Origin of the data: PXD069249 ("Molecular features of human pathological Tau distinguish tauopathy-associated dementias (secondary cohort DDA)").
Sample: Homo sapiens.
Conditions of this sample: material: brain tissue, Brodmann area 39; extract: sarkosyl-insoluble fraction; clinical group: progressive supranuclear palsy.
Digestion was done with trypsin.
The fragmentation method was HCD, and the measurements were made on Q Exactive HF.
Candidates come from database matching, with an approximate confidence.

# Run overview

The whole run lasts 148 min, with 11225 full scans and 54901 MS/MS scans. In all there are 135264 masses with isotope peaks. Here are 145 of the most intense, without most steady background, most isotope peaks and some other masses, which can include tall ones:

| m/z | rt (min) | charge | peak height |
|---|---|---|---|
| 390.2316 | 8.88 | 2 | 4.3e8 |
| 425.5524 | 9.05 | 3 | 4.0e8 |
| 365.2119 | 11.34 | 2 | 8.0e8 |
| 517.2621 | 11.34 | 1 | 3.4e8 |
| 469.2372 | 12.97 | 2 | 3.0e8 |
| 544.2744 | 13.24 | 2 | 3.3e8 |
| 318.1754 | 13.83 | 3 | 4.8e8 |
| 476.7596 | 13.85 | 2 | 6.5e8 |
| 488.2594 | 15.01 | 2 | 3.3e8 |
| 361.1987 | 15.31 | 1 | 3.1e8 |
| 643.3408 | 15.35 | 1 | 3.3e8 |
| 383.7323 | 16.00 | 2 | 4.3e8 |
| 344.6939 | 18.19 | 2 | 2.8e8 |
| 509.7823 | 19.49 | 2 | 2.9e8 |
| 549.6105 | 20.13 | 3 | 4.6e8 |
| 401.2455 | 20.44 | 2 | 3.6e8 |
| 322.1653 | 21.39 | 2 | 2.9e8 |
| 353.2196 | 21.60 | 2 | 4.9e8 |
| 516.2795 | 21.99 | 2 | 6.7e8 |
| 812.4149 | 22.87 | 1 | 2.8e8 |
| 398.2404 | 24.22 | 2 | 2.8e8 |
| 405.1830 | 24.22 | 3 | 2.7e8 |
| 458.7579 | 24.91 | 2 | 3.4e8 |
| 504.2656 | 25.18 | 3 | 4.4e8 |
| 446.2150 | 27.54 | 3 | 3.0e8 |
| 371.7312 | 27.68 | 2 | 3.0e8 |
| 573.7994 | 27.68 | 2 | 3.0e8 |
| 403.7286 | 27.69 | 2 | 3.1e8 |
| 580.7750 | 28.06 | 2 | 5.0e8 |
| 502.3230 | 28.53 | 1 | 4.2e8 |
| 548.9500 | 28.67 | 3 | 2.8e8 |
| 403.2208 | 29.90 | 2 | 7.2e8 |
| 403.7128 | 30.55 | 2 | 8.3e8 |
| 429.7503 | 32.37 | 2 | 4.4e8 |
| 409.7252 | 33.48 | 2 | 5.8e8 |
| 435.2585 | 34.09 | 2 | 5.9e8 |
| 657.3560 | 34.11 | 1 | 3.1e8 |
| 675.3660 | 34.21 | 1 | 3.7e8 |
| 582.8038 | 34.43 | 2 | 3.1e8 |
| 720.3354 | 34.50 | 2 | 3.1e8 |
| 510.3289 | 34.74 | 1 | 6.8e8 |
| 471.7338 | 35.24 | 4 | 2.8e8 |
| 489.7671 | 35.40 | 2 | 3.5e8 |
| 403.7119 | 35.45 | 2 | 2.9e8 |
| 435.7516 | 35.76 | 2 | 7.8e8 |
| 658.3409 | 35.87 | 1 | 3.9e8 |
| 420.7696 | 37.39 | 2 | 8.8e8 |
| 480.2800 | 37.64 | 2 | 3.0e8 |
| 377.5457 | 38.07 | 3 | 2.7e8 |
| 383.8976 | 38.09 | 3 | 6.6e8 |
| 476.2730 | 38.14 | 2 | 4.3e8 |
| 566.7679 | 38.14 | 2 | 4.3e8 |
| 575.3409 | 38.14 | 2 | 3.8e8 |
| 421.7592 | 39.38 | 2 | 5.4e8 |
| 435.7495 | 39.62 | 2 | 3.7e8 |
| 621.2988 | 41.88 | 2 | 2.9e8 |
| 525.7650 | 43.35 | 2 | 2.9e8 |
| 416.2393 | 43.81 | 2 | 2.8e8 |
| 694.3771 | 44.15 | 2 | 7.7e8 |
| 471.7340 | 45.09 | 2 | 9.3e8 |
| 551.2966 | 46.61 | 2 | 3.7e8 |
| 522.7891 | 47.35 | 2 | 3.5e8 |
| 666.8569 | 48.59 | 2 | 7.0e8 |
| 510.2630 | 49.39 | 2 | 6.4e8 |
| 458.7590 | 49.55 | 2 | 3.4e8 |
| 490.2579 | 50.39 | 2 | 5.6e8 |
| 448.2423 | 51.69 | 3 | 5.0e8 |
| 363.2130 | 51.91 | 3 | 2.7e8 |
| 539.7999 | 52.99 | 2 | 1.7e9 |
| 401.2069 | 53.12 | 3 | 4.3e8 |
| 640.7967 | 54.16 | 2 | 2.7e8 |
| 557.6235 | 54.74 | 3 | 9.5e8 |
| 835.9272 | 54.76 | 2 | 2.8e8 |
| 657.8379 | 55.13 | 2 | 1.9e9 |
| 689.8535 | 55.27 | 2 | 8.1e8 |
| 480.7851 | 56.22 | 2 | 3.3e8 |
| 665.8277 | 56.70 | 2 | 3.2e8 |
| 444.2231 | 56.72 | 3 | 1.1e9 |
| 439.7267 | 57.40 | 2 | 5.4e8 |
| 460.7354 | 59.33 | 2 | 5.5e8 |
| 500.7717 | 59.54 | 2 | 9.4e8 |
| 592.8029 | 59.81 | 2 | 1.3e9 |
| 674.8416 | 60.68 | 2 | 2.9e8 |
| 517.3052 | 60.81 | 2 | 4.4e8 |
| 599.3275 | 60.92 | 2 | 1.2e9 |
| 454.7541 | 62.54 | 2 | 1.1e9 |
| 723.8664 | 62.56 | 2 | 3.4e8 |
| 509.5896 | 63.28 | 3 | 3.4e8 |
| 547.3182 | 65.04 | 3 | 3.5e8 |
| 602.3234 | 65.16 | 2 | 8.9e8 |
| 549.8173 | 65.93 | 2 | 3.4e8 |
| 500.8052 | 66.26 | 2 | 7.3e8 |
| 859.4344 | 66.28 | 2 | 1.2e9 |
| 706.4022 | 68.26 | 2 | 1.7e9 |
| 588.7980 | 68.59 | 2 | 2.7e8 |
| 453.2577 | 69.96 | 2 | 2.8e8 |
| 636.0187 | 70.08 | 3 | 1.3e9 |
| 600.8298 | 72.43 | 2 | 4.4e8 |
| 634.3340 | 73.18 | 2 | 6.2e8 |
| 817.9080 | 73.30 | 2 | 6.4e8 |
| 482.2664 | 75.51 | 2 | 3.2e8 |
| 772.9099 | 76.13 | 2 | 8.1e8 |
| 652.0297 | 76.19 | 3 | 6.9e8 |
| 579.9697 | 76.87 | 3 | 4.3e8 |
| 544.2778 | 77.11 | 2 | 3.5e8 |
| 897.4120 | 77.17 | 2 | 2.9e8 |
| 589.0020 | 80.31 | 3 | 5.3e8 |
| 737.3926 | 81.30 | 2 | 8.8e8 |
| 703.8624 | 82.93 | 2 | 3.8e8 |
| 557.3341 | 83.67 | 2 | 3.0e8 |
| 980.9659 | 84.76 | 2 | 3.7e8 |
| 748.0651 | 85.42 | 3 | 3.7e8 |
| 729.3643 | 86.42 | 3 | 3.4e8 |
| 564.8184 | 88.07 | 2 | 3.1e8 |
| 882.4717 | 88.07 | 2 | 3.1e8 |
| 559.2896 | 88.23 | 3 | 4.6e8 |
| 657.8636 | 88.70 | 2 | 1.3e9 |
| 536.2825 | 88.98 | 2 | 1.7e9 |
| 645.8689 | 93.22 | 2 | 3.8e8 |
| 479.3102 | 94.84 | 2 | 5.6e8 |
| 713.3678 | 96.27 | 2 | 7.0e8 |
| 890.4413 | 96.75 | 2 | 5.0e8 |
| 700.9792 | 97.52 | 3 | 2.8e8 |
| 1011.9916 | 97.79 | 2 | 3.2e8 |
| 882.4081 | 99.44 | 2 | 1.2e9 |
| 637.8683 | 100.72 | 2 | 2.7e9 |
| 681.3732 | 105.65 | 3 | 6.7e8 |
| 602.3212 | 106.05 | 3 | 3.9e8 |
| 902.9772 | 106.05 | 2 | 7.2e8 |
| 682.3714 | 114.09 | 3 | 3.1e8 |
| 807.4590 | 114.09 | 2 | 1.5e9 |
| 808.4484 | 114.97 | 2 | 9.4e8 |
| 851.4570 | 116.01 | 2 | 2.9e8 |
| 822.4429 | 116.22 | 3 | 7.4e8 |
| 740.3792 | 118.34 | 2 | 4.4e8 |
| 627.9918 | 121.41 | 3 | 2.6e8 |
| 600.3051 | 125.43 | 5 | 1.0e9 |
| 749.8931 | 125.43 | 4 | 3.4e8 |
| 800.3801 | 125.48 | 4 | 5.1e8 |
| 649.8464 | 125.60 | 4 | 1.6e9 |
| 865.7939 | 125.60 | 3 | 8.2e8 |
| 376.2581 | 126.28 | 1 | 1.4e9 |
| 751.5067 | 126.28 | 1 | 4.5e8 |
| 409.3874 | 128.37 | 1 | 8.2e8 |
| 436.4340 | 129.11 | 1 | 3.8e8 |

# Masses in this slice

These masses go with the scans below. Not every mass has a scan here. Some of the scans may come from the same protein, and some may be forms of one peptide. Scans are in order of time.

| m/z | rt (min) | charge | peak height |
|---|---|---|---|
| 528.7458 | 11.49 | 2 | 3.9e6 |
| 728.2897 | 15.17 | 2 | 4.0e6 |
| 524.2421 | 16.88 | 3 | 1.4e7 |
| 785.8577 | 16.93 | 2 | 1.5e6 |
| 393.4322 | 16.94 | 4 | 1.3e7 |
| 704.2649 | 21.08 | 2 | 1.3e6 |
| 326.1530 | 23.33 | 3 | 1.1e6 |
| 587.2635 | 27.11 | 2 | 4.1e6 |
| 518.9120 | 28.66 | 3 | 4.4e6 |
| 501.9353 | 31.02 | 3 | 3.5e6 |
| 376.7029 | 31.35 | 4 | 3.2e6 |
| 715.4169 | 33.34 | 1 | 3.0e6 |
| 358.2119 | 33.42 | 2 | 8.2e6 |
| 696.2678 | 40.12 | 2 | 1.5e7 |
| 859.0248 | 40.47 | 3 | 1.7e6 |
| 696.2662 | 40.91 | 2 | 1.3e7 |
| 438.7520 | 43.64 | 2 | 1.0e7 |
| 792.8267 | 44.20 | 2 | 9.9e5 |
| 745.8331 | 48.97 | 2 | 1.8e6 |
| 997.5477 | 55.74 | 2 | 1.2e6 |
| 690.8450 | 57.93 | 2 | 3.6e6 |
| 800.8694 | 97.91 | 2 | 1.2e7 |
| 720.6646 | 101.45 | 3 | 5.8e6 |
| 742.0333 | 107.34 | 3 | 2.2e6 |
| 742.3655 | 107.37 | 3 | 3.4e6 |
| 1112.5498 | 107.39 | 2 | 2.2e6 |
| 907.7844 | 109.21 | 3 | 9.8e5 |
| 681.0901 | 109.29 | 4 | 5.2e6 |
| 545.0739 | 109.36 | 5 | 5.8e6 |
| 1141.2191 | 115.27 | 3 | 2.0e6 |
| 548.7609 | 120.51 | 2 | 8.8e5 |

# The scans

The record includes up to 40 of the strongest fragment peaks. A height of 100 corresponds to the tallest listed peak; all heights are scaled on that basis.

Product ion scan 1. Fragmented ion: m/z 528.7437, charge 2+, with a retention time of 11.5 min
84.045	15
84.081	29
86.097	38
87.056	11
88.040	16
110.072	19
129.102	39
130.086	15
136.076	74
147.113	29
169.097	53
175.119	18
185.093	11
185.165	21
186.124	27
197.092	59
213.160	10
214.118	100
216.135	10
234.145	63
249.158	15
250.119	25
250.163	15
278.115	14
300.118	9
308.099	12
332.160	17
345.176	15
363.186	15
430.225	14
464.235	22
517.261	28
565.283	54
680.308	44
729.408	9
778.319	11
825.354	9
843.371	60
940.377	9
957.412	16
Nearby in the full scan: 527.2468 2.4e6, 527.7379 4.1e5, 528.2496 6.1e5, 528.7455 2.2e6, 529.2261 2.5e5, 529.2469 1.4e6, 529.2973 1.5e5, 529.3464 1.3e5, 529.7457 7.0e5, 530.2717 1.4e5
Ions assigned: 147.113 y1+; 234.145 y2+; 363.186 y3+; 464.235 y4+; 565.283 y5+; 680.308 y6+; 843.371 y7+; 957.412 y8+; 214.118 b2+; 129.102 y1-H2O+; 130.086 y1-NH3+; 216.135 y2-H2O+; 345.176 y3-H2O+; 825.354 y7-H2O+; 197.092 b2-NH3+; 186.124 a2+; 250.119 int(NY-CO); 278.115 int(NY); 84.045 E-H2O immonium; 84.081 K-NH3 immonium; 87.056 N immonium; 88.040 D immonium; 136.076 Y immonium
Peptide call: VNYDTTESK
Probability correct: 0.99
From: U1 small nuclear ribonucleoprotein 70 kDa (SNRNP70, P08621)

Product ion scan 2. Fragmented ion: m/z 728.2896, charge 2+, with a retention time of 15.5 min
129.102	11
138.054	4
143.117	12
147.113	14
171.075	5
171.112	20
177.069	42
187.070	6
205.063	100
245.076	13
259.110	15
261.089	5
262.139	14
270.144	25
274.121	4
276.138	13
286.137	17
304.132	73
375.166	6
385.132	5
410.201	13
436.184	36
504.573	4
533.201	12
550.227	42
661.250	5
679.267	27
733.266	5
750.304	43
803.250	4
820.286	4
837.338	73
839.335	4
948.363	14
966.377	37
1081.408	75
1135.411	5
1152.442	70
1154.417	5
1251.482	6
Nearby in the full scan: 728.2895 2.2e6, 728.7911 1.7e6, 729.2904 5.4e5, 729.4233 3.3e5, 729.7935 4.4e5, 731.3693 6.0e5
Ions assigned: 147.113 y1+; 262.139 y2+; 436.184 y3+; 550.227 y4+; 679.267 y5+; 750.304 y6+; 837.338 y7+; 966.377 y8+; 1081.408 y9+; 1152.442 y10+; 205.063 b2+; 304.132 b3+; 375.166 b4+; 129.102 y1-H2O+; 533.201 y4-NH3+; 661.250 y5-H2O+; 948.363 y8-H2O+; 1135.411 y10-NH3+; 177.069 a2+; 276.138 a3+; 143.117 int(VA-CO); 171.112 int(VA); 187.070 int(AD); 245.076 int(DE); 274.121 int(CVA); 286.137 int(VAD)
Peptide call: TCVADESAENC(pam)DK
Probability correct: 0.90
From: Albumin (ALB, P02768)

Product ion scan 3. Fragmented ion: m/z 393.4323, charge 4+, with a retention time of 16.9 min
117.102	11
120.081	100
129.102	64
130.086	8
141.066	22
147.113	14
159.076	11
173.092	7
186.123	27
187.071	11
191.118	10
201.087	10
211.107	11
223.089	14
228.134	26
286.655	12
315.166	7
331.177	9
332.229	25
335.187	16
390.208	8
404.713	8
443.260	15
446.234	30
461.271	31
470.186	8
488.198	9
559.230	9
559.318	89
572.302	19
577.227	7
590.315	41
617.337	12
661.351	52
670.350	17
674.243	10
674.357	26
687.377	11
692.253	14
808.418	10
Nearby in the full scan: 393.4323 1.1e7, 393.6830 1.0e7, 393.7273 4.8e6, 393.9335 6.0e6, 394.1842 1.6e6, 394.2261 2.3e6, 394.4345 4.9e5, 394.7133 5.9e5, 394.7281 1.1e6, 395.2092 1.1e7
Ions assigned: 147.113 y1+; 332.229 y3+; 461.271 y4+; 590.315 y5+; 661.351 y6+; 331.177 y6++; 808.418 y7+; 404.713 y7++; 187.071 b2+; 559.230 b5+; 129.102 y1-H2O+; 130.086 y1-NH3+; 443.260 y4-H2O+; 572.302 y5-H2O+; 286.655 y5-H2O++; 159.076 a2+; 173.092 int(AE-CO); 186.123 int(GK); 201.087 int(AE); 315.166 int(EGK); 488.198 int(DDKE); 120.081 F immonium
Peptide call: ADDKETCFAEEGKK
Probability correct: 0.99
From: Albumin (ALB, P02768)

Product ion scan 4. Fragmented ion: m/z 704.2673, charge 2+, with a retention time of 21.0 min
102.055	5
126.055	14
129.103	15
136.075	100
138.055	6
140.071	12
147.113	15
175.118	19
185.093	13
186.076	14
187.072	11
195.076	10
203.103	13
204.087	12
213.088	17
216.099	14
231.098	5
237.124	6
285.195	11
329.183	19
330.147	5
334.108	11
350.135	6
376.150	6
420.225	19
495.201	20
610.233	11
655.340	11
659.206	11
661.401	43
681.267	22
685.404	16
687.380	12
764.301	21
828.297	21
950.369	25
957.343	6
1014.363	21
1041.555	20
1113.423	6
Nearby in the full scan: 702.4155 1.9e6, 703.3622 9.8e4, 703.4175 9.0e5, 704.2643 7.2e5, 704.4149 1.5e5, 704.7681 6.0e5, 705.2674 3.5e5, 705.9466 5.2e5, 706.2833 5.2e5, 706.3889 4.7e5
Ions assigned: 147.113 y1+; 495.201 y4+; 610.233 y5+; 681.267 y6+; 828.297 y7+; 957.343 y8+; 1014.363 y9+; 231.098 b2+; 129.103 y1-H2O+; 764.301 y7-CH4SO+; 950.369 y9-CH4SO+; 1113.423 y10-CH4SO+; 213.088 b2-H2O+; 376.150 b3-H2O+; 102.055 a1+; 203.103 a2+; 187.072 int(GE); 334.108 int(GEM(ox)); 350.135 int(YGE); 136.075 Y immonium
Peptide call: ETYGEM(ox)ADC(pam)CAK
Probability correct: 0.70
Next best: something else [0.30]
From: Albumin (ALB, P02768), if the peptide is right

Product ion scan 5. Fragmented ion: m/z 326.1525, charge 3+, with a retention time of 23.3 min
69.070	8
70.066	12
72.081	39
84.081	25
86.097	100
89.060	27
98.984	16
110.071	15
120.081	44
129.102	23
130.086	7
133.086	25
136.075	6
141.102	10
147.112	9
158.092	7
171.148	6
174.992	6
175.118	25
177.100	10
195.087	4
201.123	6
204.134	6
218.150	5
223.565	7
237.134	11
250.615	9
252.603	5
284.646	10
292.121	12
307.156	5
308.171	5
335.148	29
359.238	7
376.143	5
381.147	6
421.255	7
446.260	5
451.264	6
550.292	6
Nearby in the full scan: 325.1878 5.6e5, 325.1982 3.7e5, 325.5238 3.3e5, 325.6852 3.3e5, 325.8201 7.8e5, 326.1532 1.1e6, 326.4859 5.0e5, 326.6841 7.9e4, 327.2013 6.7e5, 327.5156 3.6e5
Ions assigned: none
Peptide call: none found

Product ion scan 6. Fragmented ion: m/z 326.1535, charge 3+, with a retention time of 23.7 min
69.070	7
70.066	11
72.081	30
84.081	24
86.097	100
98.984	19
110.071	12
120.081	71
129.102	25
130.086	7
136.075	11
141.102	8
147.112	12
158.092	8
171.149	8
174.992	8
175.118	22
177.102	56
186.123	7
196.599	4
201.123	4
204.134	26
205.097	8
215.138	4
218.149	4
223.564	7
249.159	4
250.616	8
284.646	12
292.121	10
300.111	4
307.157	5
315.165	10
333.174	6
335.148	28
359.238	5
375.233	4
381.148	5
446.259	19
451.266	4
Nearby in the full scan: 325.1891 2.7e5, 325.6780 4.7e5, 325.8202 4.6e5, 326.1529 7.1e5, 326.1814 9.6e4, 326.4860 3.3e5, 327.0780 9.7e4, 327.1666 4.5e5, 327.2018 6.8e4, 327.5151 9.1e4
Ions assigned: 147.112 y1+; 204.134 y2+; 333.174 y3+; 446.259 y4+; 129.102 y1-H2O+; 130.086 y1-NH3+; 186.123 y2-H2O+; 315.165 y3-H2O+; 70.066 P immonium; 84.081 K-NH3 immonium; 86.097 L/I immonium
Peptide call: GDM(ox)NPLEGK
Probability correct: 0.35
Next best: GEHGFIGCR with an M+1 precursor [0.30]; something else [0.35]
Another sequence also explains some of the peaks.

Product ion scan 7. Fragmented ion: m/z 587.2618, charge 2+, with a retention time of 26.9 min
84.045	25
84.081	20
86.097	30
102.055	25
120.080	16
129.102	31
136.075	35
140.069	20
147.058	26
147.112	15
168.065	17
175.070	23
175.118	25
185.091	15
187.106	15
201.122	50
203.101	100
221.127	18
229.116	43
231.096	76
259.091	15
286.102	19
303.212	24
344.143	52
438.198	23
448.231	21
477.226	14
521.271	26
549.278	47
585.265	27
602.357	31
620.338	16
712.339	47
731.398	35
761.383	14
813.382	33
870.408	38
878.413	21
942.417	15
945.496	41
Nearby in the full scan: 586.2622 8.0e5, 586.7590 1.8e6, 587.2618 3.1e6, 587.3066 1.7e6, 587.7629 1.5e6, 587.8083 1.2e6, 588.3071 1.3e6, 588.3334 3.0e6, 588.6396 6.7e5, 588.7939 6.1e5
Ions assigned: 175.118 y1+; 448.231 y4+; 549.278 y5+; 712.339 y6+; 813.382 y7+; 870.408 y8+; 477.226 y9-H2O++; 286.102 b3-H2O+; 175.070 a2+; 136.075 Y immonium
Peptide call: DSTGTYTCVAR
Probability correct: 0.99
From: Neuronal cell adhesion molecule (NRCAM, Q92823)
Apparently also in the isolation window: VEDVEALDRK/2 at m/z 587.31, with 147.112 y1+; 229.116 b2+; 303.212 y2+; 344.143 b3+; 602.357 y5+; 731.398 y6+; 945.496 y8+

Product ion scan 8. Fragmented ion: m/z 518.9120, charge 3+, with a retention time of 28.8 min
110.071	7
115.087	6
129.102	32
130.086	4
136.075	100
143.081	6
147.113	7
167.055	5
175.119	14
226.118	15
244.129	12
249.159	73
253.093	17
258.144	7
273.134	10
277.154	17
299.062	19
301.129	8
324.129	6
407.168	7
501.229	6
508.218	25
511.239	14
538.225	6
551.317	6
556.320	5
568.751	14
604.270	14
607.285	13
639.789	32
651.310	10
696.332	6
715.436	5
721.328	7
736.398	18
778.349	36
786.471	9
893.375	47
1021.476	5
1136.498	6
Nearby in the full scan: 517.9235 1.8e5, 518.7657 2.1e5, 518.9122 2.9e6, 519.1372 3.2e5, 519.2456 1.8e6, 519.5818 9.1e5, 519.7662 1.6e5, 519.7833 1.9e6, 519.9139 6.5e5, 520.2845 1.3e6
Ions assigned: 175.119 y1+; 407.168 y3+; 508.218 y4+; 607.285 y5+; 721.328 y6+; 778.349 y7+; 893.375 y8+; 1021.476 y9+; 511.239 y9++; 1136.498 y10+; 568.751 y10++; 604.270 y11++; 639.789 y12++; 696.332 y13++; 277.154 b2+; 249.159 a2+; 115.087 int(AA-CO); 143.081 int(AA); 244.129 int(DK); 136.075 Y immonium
Peptide call: YLAADKDGNVTCER
Probability correct: 0.99
From: Fascin (FSCN1, Q16658)
Apparently also in the isolation window: DHAVDLIQK/2 at m/z 519.78, with 147.113 y1+; 253.093 b2+; 324.129 b3+; 538.225 b5+; 651.310 b6+; 715.436 y6+; 786.471 y7+

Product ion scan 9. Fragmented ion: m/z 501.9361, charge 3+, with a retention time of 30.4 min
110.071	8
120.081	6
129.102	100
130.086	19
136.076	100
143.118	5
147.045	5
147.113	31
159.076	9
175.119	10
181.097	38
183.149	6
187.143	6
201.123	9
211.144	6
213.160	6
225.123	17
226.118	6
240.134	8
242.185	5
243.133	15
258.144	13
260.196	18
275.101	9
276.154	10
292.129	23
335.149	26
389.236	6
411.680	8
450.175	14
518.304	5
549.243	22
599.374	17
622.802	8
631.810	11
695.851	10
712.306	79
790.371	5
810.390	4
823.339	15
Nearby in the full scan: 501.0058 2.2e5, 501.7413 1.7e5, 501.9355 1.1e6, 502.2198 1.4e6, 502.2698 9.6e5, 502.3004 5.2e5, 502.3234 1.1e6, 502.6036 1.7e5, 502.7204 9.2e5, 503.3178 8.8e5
Ions assigned: 147.113 y1+; 276.154 y2+; 389.236 y3+; 599.374 y5+; 631.810 y10++; 695.851 y11++; 242.185 b2+; 129.102 y1-H2O+; 130.086 y1-NH3+; 258.144 y2-H2O+; 622.802 y10-H2O++
Peptide call: LKECC(pam)EKPLLEK
Probability correct: 0.70
Next best: something else [0.30]
From: Albumin (ALB, P02768), if the peptide is right

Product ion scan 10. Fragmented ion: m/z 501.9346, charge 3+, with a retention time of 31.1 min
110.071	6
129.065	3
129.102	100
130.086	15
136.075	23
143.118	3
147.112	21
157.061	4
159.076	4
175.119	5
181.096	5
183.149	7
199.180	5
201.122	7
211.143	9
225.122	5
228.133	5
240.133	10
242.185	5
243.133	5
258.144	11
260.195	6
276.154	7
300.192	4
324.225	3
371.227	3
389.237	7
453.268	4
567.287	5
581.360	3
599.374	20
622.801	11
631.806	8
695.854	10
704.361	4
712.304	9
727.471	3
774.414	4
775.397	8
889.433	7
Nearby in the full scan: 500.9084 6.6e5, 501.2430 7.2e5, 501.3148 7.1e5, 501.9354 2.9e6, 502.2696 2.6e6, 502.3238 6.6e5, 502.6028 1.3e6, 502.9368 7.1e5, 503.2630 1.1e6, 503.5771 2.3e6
Ions assigned: 147.112 y1+; 276.154 y2+; 389.237 y3+; 599.374 y5+; 300.192 y5++; 727.471 y6+; 567.287 y9++; 631.806 y10++; 695.854 y11++; 242.185 b2+; 371.227 b3+; 129.102 y1-H2O+; 130.086 y1-NH3+; 258.144 y2-H2O+; 581.360 y5-H2O+; 622.801 y10-H2O++; 324.225 int(PLL); 453.268 int(PLLE)
Peptide call: LKEC(pam)CEKPLLEK
Probability correct: 0.70
Next best: something else [0.30]
From: Albumin (ALB, P02768), if the peptide is right

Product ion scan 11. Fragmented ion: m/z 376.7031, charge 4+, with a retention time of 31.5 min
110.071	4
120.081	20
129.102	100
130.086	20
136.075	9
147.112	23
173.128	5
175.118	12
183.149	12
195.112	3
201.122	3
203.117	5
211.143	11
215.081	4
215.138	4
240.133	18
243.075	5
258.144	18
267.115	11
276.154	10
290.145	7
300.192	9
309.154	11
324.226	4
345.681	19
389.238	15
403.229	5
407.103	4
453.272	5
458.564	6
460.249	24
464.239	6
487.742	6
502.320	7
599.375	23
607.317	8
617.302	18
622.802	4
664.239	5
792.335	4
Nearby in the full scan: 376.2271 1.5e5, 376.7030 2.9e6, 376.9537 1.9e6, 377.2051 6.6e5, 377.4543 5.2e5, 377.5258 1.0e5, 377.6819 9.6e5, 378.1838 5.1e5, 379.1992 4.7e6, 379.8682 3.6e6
Ions assigned: 147.112 y1+; 276.154 y2+; 389.238 y3+; 502.320 y4+; 599.375 y5+; 300.192 y5++; 464.239 y11+++; 129.102 y1-H2O+; 130.086 y1-NH3+; 258.144 y2-H2O+; 622.802 y10-H2O++; 324.226 int(PLL); 407.103 int(EC(pam)C); 453.272 int(PLLE)
Peptide call: LKEC(pam)CEKPLLEK
Probability correct: 0.65
Next best: something else [0.35]
From: Albumin (ALB, P02768), if the peptide is right

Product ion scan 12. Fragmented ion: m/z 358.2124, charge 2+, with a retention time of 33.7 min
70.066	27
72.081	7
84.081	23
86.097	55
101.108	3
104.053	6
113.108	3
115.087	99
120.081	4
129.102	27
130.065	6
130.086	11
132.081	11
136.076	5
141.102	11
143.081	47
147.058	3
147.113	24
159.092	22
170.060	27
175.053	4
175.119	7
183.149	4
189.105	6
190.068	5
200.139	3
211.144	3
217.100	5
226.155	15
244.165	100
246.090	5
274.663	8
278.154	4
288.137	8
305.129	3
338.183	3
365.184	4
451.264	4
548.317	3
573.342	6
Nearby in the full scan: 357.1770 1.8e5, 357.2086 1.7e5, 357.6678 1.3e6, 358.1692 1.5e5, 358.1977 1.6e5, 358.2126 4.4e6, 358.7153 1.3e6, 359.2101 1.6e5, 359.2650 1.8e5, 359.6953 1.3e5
Ions assigned: 147.113 y1+; 244.165 y2+; 573.342 y5+; 143.081 b2+; 246.090 b3+; 129.102 y1-H2O+; 130.086 y1-NH3+; 226.155 y2-H2O+; 115.087 a2+; 147.058 int(AC-CO); 175.053 int(AC); 183.149 int(LP-CO); 189.105 int(CL-CO); 211.144 int(LP); 217.100 int(CL); 288.137 int(ACL); 70.066 P immonium; 84.081 K-NH3 immonium; 86.097 L/I immonium; 101.108 K immonium
Peptide call: AACLLPK
Probability correct: 0.90
From: Albumin (ALB, P02768)

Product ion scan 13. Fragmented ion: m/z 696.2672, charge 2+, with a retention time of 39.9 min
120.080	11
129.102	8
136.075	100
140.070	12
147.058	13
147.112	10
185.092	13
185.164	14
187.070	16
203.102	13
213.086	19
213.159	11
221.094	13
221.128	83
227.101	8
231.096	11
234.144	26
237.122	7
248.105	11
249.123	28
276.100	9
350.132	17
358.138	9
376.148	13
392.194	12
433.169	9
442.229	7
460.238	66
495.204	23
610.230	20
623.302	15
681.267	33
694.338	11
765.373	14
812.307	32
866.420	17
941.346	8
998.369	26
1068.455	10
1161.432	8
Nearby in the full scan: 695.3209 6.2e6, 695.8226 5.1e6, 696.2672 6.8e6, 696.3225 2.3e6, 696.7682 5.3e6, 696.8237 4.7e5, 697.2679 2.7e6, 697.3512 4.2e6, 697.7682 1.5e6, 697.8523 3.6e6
Ions assigned: 147.112 y1+; 392.194 y3+; 495.204 y4+; 610.230 y5+; 681.267 y6+; 812.307 y7+; 941.346 y8+; 998.369 y9+; 1161.432 y10+; 231.096 b2+; 129.102 y1-H2O+; 213.086 b2-H2O+; 376.148 b3-H2O+; 433.169 b4-H2O+; 203.102 a2+; 187.070 int(GE); 350.132 int(YGE); 136.075 Y immonium
Peptide call: ETYGEMADCC(pam)AK
Probability correct: 0.75
Next best: something else [0.25]
From: Albumin (ALB, P02768), if the peptide is right

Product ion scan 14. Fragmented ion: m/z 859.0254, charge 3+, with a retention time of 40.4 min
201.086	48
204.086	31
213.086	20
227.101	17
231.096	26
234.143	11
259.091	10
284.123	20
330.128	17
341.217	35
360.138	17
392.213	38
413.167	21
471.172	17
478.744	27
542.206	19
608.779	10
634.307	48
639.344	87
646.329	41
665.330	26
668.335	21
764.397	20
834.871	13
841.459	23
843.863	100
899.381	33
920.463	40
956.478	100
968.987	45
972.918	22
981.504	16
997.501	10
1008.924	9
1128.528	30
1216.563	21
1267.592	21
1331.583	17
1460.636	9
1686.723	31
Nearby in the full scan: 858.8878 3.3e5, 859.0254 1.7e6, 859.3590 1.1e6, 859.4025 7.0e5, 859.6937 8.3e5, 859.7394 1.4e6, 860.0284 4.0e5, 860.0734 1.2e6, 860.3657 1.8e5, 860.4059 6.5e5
Ions assigned: 234.143 y2+; 392.213 y4+; 665.330 y6+; 764.397 y7+; 1216.563 y11+; 608.779 y11++; 1331.583 y12+; 1460.636 y13+; 1686.723 y15+; 843.863 y15++; 972.918 y17++; 201.086 b2+; 834.871 y15-H2O++; 899.381 y16-H2O++; 284.123 b3-H2O+; 413.167 b4-H2O+; 542.206 b5-H2O+; 330.128 int(EEA); 360.138 int(ETE); 471.172 int(PEED)
Peptide call: AETEEAEEPEEDGEEHVC(pam)VSASK
Probability correct: 0.40
Next best: something else [0.60]
From: Microtubule-associated protein 1B (MAP1B, P46821), if the peptide is right

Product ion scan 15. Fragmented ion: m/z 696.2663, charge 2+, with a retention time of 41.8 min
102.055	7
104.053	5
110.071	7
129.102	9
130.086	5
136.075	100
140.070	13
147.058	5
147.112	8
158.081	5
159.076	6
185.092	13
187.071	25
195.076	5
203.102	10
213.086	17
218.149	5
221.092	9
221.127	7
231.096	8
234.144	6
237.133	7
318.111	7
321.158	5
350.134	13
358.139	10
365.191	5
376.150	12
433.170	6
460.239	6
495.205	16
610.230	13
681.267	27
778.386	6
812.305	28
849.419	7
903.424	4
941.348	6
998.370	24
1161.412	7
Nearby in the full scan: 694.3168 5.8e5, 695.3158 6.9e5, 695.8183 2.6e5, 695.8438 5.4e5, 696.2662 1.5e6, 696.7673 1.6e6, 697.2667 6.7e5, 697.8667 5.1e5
Ions assigned: 147.112 y1+; 218.149 y2+; 321.158 y3+; 495.205 y4+; 610.230 y5+; 681.267 y6+; 812.305 y7+; 941.348 y8+; 998.370 y9+; 231.096 b2+; 129.102 y1-H2O+; 130.086 y1-NH3+; 213.086 b2-H2O+; 376.150 b3-H2O+; 433.170 b4-H2O+; 102.055 a1+; 203.102 a2+; 159.076 int(GE-CO); 187.071 int(GE); 221.092 int(YG); 318.111 int(GEM); 350.134 int(YGE); 104.053 M immonium; 136.075 Y immonium
Peptide call: ETYGEMADC(pam)CAK
Probability correct: 0.75
Next best: something else [0.25]
From: Albumin (ALB, P02768), if the peptide is right

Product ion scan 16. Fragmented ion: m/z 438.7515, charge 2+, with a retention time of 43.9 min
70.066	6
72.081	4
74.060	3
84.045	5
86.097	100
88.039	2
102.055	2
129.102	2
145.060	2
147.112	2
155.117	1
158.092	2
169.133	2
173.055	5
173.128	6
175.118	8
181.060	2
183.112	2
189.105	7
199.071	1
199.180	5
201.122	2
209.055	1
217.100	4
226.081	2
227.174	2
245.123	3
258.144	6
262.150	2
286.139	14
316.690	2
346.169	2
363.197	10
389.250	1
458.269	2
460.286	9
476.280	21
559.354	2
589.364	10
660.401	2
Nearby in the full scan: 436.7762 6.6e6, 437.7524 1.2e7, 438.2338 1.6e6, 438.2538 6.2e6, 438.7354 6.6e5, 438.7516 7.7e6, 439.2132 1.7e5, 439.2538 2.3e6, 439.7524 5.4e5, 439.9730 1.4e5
Ions assigned: 175.118 y1+; 389.250 y3+; 460.286 y4+; 559.354 y5+; 660.401 y6+; 217.100 b2+; 158.092 y1-NH3+; 189.105 a2+; 173.128 int(TV-CO); 183.112 int(TV-H2O); 201.122 int(TV); 72.081 V immonium; 74.060 T immonium; 86.097 L/I immonium
Peptide call: LCTVATLR
Probability correct: 0.99
From: Albumin (ALB, P02768)
Apparently also in the isolation window: DGLILTSR/2 at m/z 437.75, with 173.055 b2+; 262.150 y2+; 286.139 b3+; 363.197 y3+; 476.280 y4+; 589.364 y5+

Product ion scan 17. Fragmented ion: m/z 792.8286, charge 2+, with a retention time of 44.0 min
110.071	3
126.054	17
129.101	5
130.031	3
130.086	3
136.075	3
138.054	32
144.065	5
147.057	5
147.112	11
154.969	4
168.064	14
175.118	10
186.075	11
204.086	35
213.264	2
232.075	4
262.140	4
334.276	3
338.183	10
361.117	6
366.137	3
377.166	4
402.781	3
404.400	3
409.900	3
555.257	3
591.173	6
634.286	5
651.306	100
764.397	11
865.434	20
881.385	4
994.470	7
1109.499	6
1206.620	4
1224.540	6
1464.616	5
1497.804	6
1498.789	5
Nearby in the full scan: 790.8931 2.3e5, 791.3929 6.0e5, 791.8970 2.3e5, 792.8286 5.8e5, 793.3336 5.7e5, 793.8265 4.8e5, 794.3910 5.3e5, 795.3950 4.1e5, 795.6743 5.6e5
Ions assigned: 175.118 y1+; 338.183 y2+; 651.306 y5+; 764.397 y6+; 865.434 y7+; 994.470 y8+; 1109.499 y9+; 555.257 y9++; 1224.540 y10+; 232.075 b2+; 361.117 b3+; 591.173 b5+; 634.286 y5-NH3+; 147.057 a1+; 136.075 Y immonium
Peptide call: C(pam)GEDDETIPSEYR
Probability correct: 0.70
Next best: something else [0.30]
From: Isoform 5 of Calpastatin (CAST, P20810-5) (or a close relative), if the peptide is right

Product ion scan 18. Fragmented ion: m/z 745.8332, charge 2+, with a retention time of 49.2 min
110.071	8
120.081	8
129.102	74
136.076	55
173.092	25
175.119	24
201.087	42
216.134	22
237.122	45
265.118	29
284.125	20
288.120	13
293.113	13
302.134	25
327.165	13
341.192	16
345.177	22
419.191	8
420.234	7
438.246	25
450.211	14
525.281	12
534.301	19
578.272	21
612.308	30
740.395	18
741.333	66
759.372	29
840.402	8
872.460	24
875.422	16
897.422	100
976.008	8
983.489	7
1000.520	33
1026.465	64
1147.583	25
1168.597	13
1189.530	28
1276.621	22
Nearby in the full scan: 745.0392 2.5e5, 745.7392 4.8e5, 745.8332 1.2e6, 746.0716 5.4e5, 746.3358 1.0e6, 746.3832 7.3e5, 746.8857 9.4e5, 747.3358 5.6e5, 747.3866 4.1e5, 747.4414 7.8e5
Ions assigned: 175.119 y1+; 450.211 y4+; 578.272 y5+; 741.333 y6+; 840.402 y7+; 897.422 y8+; 1026.465 y9+; 1189.530 y10+; 201.087 b2+; 302.134 b3+; 284.125 b3-H2O+; 173.092 a2+; 237.122 int(TY-CO); 265.118 int(TY); 293.113 int(YE); 136.076 Y immonium
Peptide call: AETYEGVYQCTAR
Probability correct: 0.99
From: Neuronal cell adhesion molecule (NRCAM, Q92823)
Apparently also in the isolation window: SKEFQLFSSPHGK/2 at m/z 746.38, with 216.134 b2+; 341.192 y3+; 345.177 b3+; 438.246 y4+; 612.308 y6+; 759.372 y7+; 872.460 y8+; 1000.520 y9+; 1147.583 y10+; 1276.621 y11+

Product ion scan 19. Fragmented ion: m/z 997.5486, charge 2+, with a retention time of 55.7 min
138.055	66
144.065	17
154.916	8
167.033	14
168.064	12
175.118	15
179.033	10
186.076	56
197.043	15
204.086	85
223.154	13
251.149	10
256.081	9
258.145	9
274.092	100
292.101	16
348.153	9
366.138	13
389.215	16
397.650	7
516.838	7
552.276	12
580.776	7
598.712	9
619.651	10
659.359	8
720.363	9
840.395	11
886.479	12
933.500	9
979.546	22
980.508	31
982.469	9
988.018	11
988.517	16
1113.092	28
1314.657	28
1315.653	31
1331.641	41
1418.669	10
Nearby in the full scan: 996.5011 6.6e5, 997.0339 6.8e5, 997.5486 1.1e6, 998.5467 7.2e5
Ions assigned: none
Peptide call: not identified

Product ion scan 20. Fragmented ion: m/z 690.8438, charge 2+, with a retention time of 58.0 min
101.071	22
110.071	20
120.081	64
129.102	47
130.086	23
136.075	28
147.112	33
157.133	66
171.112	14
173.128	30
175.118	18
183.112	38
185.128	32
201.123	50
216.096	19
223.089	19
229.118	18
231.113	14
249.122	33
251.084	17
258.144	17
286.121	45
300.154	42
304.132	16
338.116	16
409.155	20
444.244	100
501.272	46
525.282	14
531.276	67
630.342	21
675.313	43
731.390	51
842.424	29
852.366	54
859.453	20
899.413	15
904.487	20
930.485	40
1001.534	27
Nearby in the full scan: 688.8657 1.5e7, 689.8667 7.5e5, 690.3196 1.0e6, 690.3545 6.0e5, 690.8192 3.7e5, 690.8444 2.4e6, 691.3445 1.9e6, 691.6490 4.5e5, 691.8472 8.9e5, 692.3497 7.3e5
Ions assigned: 147.112 y1+; 444.244 y4+; 531.276 y5+; 630.342 y6+; 731.390 y7+; 859.453 y8+; 930.485 y9+; 201.123 b2+; 304.132 b3+; 129.102 y1-H2O+; 130.086 y1-NH3+; 258.144 y2-H2O+; 842.424 y8-NH3+; 183.112 b2-H2O+; 286.121 b3-H2O+; 173.128 a2+; 223.089 int(CF-CO); 251.084 int(CF); 338.116 int(SCF); 409.155 int(SCFA); 101.071 Q immonium; 120.081 F immonium
Peptide call: LSCFAQTVSPAEK
Probability correct: 0.99
From: Fascin (FSCN1, Q16658)

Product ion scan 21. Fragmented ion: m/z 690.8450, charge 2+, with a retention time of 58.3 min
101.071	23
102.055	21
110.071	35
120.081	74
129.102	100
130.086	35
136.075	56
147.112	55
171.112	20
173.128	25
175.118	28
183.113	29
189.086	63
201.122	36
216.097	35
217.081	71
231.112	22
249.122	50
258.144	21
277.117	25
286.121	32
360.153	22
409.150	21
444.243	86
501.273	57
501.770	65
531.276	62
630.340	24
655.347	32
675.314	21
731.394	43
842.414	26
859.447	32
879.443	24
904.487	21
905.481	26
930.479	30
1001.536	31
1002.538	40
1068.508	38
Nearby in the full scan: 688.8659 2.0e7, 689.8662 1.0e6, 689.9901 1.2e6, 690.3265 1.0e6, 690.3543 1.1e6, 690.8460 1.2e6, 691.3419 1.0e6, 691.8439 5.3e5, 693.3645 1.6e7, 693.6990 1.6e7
Same precursor as scan 20 and at about the same time. Recurring here: scan 20's b2+, y1+, y4+, y5+, y6+, y7+, y8+ and y9+.
Ions assigned: 147.112 y1+; 444.243 y4+; 531.276 y5+; 630.340 y6+; 731.394 y7+; 859.447 y8+; 930.479 y9+; 201.122 b2+; 129.102 y1-H2O+; 130.086 y1-NH3+; 258.144 y2-H2O+; 842.414 y8-NH3+; 183.113 b2-H2O+; 286.121 b3-H2O+; 173.128 a2+; 409.150 int(SCFA); 101.071 Q immonium; 102.055 E immonium; 120.081 F immonium
Peptide call: LSCFAQTVSPAEK
Probability correct: 0.99
From: Fascin (FSCN1, Q16658)

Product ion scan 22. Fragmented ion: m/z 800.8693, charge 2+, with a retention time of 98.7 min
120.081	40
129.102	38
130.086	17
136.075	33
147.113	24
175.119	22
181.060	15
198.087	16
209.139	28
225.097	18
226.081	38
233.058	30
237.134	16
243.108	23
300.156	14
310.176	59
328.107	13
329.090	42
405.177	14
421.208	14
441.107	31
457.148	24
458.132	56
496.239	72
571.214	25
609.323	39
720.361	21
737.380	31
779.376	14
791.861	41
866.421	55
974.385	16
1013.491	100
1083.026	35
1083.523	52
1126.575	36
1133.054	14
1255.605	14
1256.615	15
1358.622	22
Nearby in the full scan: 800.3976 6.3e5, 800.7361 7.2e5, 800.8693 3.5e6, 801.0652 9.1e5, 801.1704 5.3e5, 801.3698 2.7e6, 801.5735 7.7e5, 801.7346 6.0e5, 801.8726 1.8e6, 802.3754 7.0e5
Ions assigned: 147.113 y1+; 310.176 y2+; 496.239 y4+; 609.323 y5+; 737.380 y6+; 866.421 y7+; 1013.491 y8+; 1126.575 y9+; 1358.622 y11+; 243.108 b2+; 129.102 y1-H2O+; 130.086 y1-NH3+; 421.208 y3-H2O+; 720.361 y6-NH3+; 225.097 b2-H2O+; 226.081 b2-NH3+; 328.107 b3-H2O+; 329.090 b3-NH3+; 457.148 b4-H2O+; 458.132 b4-NH3+; 571.214 b5-NH3+; 791.861 precursor-H2O++; 233.058 int(CE); 300.156 int(LGE); 405.177 int(FEQ); 120.081 F immonium; 136.075 Y immonium
Peptide call: QNCELFEQLGEYK
Probability correct: 0.99
From: Albumin (ALB, P02768)

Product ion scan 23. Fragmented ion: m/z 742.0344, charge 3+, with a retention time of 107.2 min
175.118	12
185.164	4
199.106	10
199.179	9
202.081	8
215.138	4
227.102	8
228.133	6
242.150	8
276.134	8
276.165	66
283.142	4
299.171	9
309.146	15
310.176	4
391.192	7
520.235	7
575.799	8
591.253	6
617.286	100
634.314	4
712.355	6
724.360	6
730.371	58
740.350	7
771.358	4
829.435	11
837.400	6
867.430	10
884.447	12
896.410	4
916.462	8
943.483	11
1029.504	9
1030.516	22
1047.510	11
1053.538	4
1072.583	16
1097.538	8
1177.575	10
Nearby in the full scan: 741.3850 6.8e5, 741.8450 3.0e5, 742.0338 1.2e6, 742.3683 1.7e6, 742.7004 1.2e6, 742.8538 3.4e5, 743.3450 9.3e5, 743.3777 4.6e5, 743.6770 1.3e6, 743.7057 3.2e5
Ions assigned: 175.118 y1+; 276.165 y2+; 391.192 y3+; 520.235 y4+; 617.286 y5+; 309.146 y5++; 730.371 y6+; 829.435 y7+; 943.483 y8+; 1030.516 y9+; 1177.575 y10+; 771.358 b8+; 884.447 b9+; 1047.510 b10+; 712.355 y6-H2O+; 867.430 b9-NH3+; 1029.504 b10-H2O+; 199.106 int(PE-CO); 202.081 int(SN); 227.102 int(PE); 228.133 int(LN); 299.171 int(QGL)
Peptide call: VSQGLNGDLYFSNVLPEDTR
Probability correct: 0.99
From: Neuronal cell adhesion molecule (NRCAM, Q92823)

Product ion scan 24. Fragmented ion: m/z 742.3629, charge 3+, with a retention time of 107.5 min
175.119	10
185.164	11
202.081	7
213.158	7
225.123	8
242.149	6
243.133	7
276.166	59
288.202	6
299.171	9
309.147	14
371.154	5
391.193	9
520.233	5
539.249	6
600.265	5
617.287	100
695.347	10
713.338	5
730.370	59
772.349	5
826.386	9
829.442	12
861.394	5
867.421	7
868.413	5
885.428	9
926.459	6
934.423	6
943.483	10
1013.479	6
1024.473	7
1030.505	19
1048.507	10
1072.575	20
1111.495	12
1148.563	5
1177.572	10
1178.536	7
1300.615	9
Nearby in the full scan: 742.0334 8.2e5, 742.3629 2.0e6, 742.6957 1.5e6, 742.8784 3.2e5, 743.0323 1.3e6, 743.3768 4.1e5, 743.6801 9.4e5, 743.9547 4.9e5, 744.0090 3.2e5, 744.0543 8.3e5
Compared with scan 23, the neutral mass is about 0.99 Da heavier. Recurring here: scan 23's y4+, y5+, y5++, y6+, y7+, y8+, y9+ and y10+. Moved by the same mass: scan 23's b8+ to 772.349, b9+ to 885.428.
Ions assigned: 175.119 y1+; 276.166 y2+; 391.193 y3+; 520.233 y4+; 617.287 y5+; 309.147 y5++; 730.370 y6+; 829.442 y7+; 943.483 y8+; 1030.505 y9+; 1177.572 y10+; 772.349 b8+; 885.428 b9+; 600.265 y5-NH3+; 713.338 y6-NH3+; 926.459 y8-NH3+; 1013.479 y9-NH3+; 867.421 b9-H2O+; 868.413 b9-NH3+; 1178.536 b11-NH3+; 185.164 int(VL-CO); 202.081 int(SN); 213.158 int(VL); 299.171 int(QGL); 539.249 int(DLYF)
Peptide call: VSQGLN(deam)GDLYFSNVLPEDTR
Probability correct: 0.85
Next best: something else [0.15]
From: Neuronal cell adhesion molecule (NRCAM, Q92823)

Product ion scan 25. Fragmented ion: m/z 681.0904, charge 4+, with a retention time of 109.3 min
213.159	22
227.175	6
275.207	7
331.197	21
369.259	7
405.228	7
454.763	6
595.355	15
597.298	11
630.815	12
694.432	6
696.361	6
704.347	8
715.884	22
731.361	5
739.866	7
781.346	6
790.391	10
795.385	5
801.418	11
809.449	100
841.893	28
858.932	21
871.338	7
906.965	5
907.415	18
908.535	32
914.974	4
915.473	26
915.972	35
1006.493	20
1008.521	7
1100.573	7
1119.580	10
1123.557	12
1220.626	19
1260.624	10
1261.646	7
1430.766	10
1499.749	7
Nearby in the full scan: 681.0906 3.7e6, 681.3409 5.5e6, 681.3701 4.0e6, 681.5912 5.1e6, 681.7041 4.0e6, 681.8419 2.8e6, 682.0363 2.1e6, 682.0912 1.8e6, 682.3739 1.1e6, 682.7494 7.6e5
Ions assigned: 275.207 y2+; 1123.557 y9+; 1260.624 y10+; 630.815 y10++; 704.347 y11++; 739.866 y12++; 790.391 y13++; 841.893 y14++; 907.415 y15++; 213.159 b2+; 369.259 b3+; 595.355 b5+; 809.449 b7+; 405.228 b7++; 454.763 b8++; 731.361 b13++
Peptide call: LVRPEVDVMCTAFHDNEETFLKK
Probability correct: 0.99
From: Albumin (ALB, P02768)

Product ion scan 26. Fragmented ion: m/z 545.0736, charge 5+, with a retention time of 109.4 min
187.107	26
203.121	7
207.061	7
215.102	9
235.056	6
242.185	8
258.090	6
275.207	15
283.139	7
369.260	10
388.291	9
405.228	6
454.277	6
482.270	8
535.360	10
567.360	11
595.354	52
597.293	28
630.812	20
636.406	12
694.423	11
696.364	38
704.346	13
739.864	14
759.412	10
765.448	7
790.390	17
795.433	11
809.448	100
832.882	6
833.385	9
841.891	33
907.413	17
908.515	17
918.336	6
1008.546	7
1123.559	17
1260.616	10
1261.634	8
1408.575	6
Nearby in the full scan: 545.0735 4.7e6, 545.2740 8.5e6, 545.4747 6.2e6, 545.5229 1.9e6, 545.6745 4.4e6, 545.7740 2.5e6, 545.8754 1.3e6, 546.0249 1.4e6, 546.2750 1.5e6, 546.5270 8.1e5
The same neutral mass as scan 25, at another charge and at about the same time. Shared peaks include scan 25's y9+, y10+, y10++, y11++, y12++, y13++, y14++ and y15++.
Ions assigned: 275.207 y2+; 388.291 y3+; 535.360 y4+; 636.406 y5+; 765.448 y6+; 1123.559 y9+; 1260.616 y10+; 630.812 y10++; 704.346 y11++; 739.864 y12++; 790.390 y13++; 841.891 y14++; 907.413 y15++; 369.260 b3+; 595.354 b5+; 694.423 b6+; 809.448 b7+; 405.228 b7++; 908.515 b8+; 832.882 y14-H2O++; 833.385 y14-NH3++; 567.360 a5+; 187.107 int(VD-CO); 207.061 int(MC-CO); 215.102 int(VD); 235.056 int(MC); 242.185 int(LK); 482.270 int(VRPE)
Peptide call: LVRPEVDVMCTAFHDNEETFLKK
Probability correct: 0.99
From: Albumin (ALB, P02768)

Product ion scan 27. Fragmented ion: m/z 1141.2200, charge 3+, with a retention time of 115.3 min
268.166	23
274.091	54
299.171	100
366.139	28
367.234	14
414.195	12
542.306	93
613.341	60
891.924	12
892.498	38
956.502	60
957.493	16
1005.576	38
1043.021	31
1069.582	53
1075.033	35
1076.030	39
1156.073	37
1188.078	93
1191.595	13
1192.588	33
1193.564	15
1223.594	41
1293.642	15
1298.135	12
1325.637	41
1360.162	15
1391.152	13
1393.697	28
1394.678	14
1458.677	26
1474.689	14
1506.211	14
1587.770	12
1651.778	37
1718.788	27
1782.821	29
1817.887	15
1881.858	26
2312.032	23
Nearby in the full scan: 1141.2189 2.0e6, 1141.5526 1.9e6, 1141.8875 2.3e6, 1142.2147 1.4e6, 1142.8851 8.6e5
Ions assigned: 542.306 y5+; 613.341 y6+; 956.502 y9+; 1069.582 y10+; 1651.778 y16+; 1782.821 y17+; 891.924 y17++; 1881.858 y18+; 1075.033 y21++; 1188.078 y23++; 1223.594 y24++; 1325.637 y26++; 1391.152 y27++; 299.171 b3+; 892.498 y9-CH4SO+; 1393.697 y14-CH4SO+; 1817.887 y18-CH4SO+; 1156.073 y23-CH4SO++; 1191.595 y24-CH4SO++; 1293.642 y26-CH4SO++; 268.166 int(PAV); 367.234 int(PAVV); 414.195 int(ALND)
Peptide call: VQALNDMGFAPEPAVVMGHSGEDLPM(ox)VAPGNVR
Probability correct: 0.90
From: Neuronal cell adhesion molecule (NRCAM, Q92823)

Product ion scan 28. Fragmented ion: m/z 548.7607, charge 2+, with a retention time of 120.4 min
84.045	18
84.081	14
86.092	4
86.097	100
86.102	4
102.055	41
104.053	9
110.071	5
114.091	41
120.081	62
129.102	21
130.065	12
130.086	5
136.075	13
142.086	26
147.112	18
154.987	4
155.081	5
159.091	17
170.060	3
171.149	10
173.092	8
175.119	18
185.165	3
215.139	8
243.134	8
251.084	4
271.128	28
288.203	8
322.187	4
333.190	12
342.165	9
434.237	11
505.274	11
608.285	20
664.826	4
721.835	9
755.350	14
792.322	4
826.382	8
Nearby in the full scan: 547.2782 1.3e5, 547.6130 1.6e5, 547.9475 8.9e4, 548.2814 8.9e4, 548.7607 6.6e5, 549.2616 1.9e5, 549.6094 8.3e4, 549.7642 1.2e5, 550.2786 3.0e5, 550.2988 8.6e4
Ions assigned: 147.112 y1+; 333.190 y2+; 434.237 y3+; 505.274 y4+; 608.285 y5+; 755.350 y6+; 826.382 y7+; 142.086 b1+; 271.128 b2+; 342.165 b3+; 129.102 y1-H2O+; 130.086 y1-NH3+; 114.091 a1+; 243.134 a2+; 155.081 int(AT-H2O); 173.092 int(AT); 251.084 int(FC); 84.045 E-H2O immonium; 84.081 K-NH3 immonium; 102.055 E immonium; 120.081 F immonium; 159.091 W immonium
Peptide call: (ac)-VEAFCATWK
Probability correct: 0.99
From: Fatty acid-binding protein, brain (FABP7, O15540)

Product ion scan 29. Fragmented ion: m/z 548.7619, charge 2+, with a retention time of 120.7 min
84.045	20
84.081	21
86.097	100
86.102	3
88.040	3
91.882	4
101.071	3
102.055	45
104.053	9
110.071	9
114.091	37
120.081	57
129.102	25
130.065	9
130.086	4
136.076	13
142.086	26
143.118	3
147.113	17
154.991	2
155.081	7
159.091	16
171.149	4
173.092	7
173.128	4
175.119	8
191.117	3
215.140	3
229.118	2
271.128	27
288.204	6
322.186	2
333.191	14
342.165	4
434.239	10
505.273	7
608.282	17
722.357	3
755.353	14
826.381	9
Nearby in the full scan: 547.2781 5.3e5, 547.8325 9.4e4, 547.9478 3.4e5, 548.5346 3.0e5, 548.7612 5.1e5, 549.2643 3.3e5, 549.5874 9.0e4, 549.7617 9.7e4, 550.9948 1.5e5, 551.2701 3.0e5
The same precursor as scan 28 and at about the same time. The peaks in common include that scan's b2+, b3+, y1+, y2+, y3+, y4+, y5+ and y6+.
Ions assigned: 147.113 y1+; 333.191 y2+; 434.239 y3+; 505.273 y4+; 608.282 y5+; 755.353 y6+; 142.086 b1+; 271.128 b2+; 342.165 b3+; 129.102 y1-H2O+; 130.086 y1-NH3+; 114.091 a1+; 155.081 int(AT-H2O); 173.092 int(AT); 84.045 E-H2O immonium; 84.081 K-NH3 immonium; 102.055 E immonium; 120.081 F immonium; 159.091 W immonium
Peptide call: (ac)-VEAFCATWK
Probability correct: 0.99
From: Fatty acid-binding protein, brain (FABP7, O15540)

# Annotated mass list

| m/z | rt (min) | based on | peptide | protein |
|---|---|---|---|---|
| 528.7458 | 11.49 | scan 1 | VNYDTTESK | SNRNP70 |
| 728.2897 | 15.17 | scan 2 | TCVADESAENC(pam)DK | ALB |
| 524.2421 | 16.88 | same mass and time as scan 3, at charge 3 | ADDKETCFAEEGKK | ALB |
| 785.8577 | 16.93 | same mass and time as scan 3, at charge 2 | ADDKETCFAEEGKK | ALB |
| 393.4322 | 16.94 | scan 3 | ADDKETCFAEEGKK | ALB |
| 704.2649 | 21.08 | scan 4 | ETYGEM(ox)ADC(pam)CAK (uncertain) | ALB, if the peptide is right |
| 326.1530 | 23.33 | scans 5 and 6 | GDM(ox)NPLEGK (only a guess) | - |
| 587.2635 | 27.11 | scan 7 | DSTGTYTCVAR | NRCAM |
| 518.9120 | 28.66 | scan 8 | YLAADKDGNVTCER | FSCN1 |
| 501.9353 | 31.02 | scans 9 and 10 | LKEC(pam)CEKPLLEK (uncertain) | ALB, if the peptide is right |
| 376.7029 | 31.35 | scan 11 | LKEC(pam)CEKPLLEK (uncertain) | ALB, if the peptide is right |
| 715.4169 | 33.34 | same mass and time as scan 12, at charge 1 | AACLLPK | ALB |
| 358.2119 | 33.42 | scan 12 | AACLLPK | ALB |
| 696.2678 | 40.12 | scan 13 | ETYGEMADCC(pam)AK (uncertain) | ALB, if the peptide is right |
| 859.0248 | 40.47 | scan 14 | AETEEAEEPEEDGEEHVC(pam)VSASK (only a guess) | MAP1B, if the peptide is right |
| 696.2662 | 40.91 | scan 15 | ETYGEMADC(pam)CAK (uncertain) | ALB, if the peptide is right |
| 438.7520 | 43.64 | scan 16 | LCTVATLR | ALB |
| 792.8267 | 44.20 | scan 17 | C(pam)GEDDETIPSEYR (uncertain) | CAST (or a close relative), if the peptide is right |
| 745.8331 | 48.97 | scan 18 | AETYEGVYQCTAR | NRCAM |
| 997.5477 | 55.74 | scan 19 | unlabelled | - |
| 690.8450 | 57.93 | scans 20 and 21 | LSCFAQTVSPAEK | FSCN1 |
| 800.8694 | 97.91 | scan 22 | QNCELFEQLGEYK | ALB |
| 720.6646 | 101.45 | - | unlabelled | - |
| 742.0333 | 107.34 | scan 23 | VSQGLNGDLYFSNVLPEDTR | NRCAM |
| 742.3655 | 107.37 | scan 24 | VSQGLN(deam)GDLYFSNVLPEDTR | NRCAM |
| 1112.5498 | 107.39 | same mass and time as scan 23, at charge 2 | VSQGLNGDLYFSNVLPEDTR | NRCAM |
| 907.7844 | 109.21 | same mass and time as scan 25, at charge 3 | LVRPEVDVMCTAFHDNEETFLKK | ALB |
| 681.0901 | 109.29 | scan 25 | LVRPEVDVMCTAFHDNEETFLKK | ALB |
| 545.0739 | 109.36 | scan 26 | LVRPEVDVMCTAFHDNEETFLKK | ALB |
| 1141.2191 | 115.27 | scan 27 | VQALNDMGFAPEPAVVMGHSGEDLPM(ox)VAPGNVR | NRCAM |
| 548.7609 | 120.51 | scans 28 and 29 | (ac)-VEAFCATWK | FABP7 |

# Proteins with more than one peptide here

- Scans 2, 3, 12, 16, 22, 25 and 26: 6 peptides of Albumin (ALB, P02768). These scans cover residues 76-88, 98-105, 139-161, 199-205, 414-426 and 585-598 of its 609 residues. Scans 4, 9, 10, 11, 13 and 15 may belong here too.
- Scans 7, 18, 23, 24 and 27: 4 peptides of Neuronal cell adhesion molecule (NRCAM, Q92823). These scans cover residues 114-126, 194-213, 518-528 and 821-853 of its 1304 residues.
- Scans 8, 20 and 21: 2 peptides of Fascin (FSCN1, Q16658). These scans cover residues 69-82 and 119-131 of its 493 residues.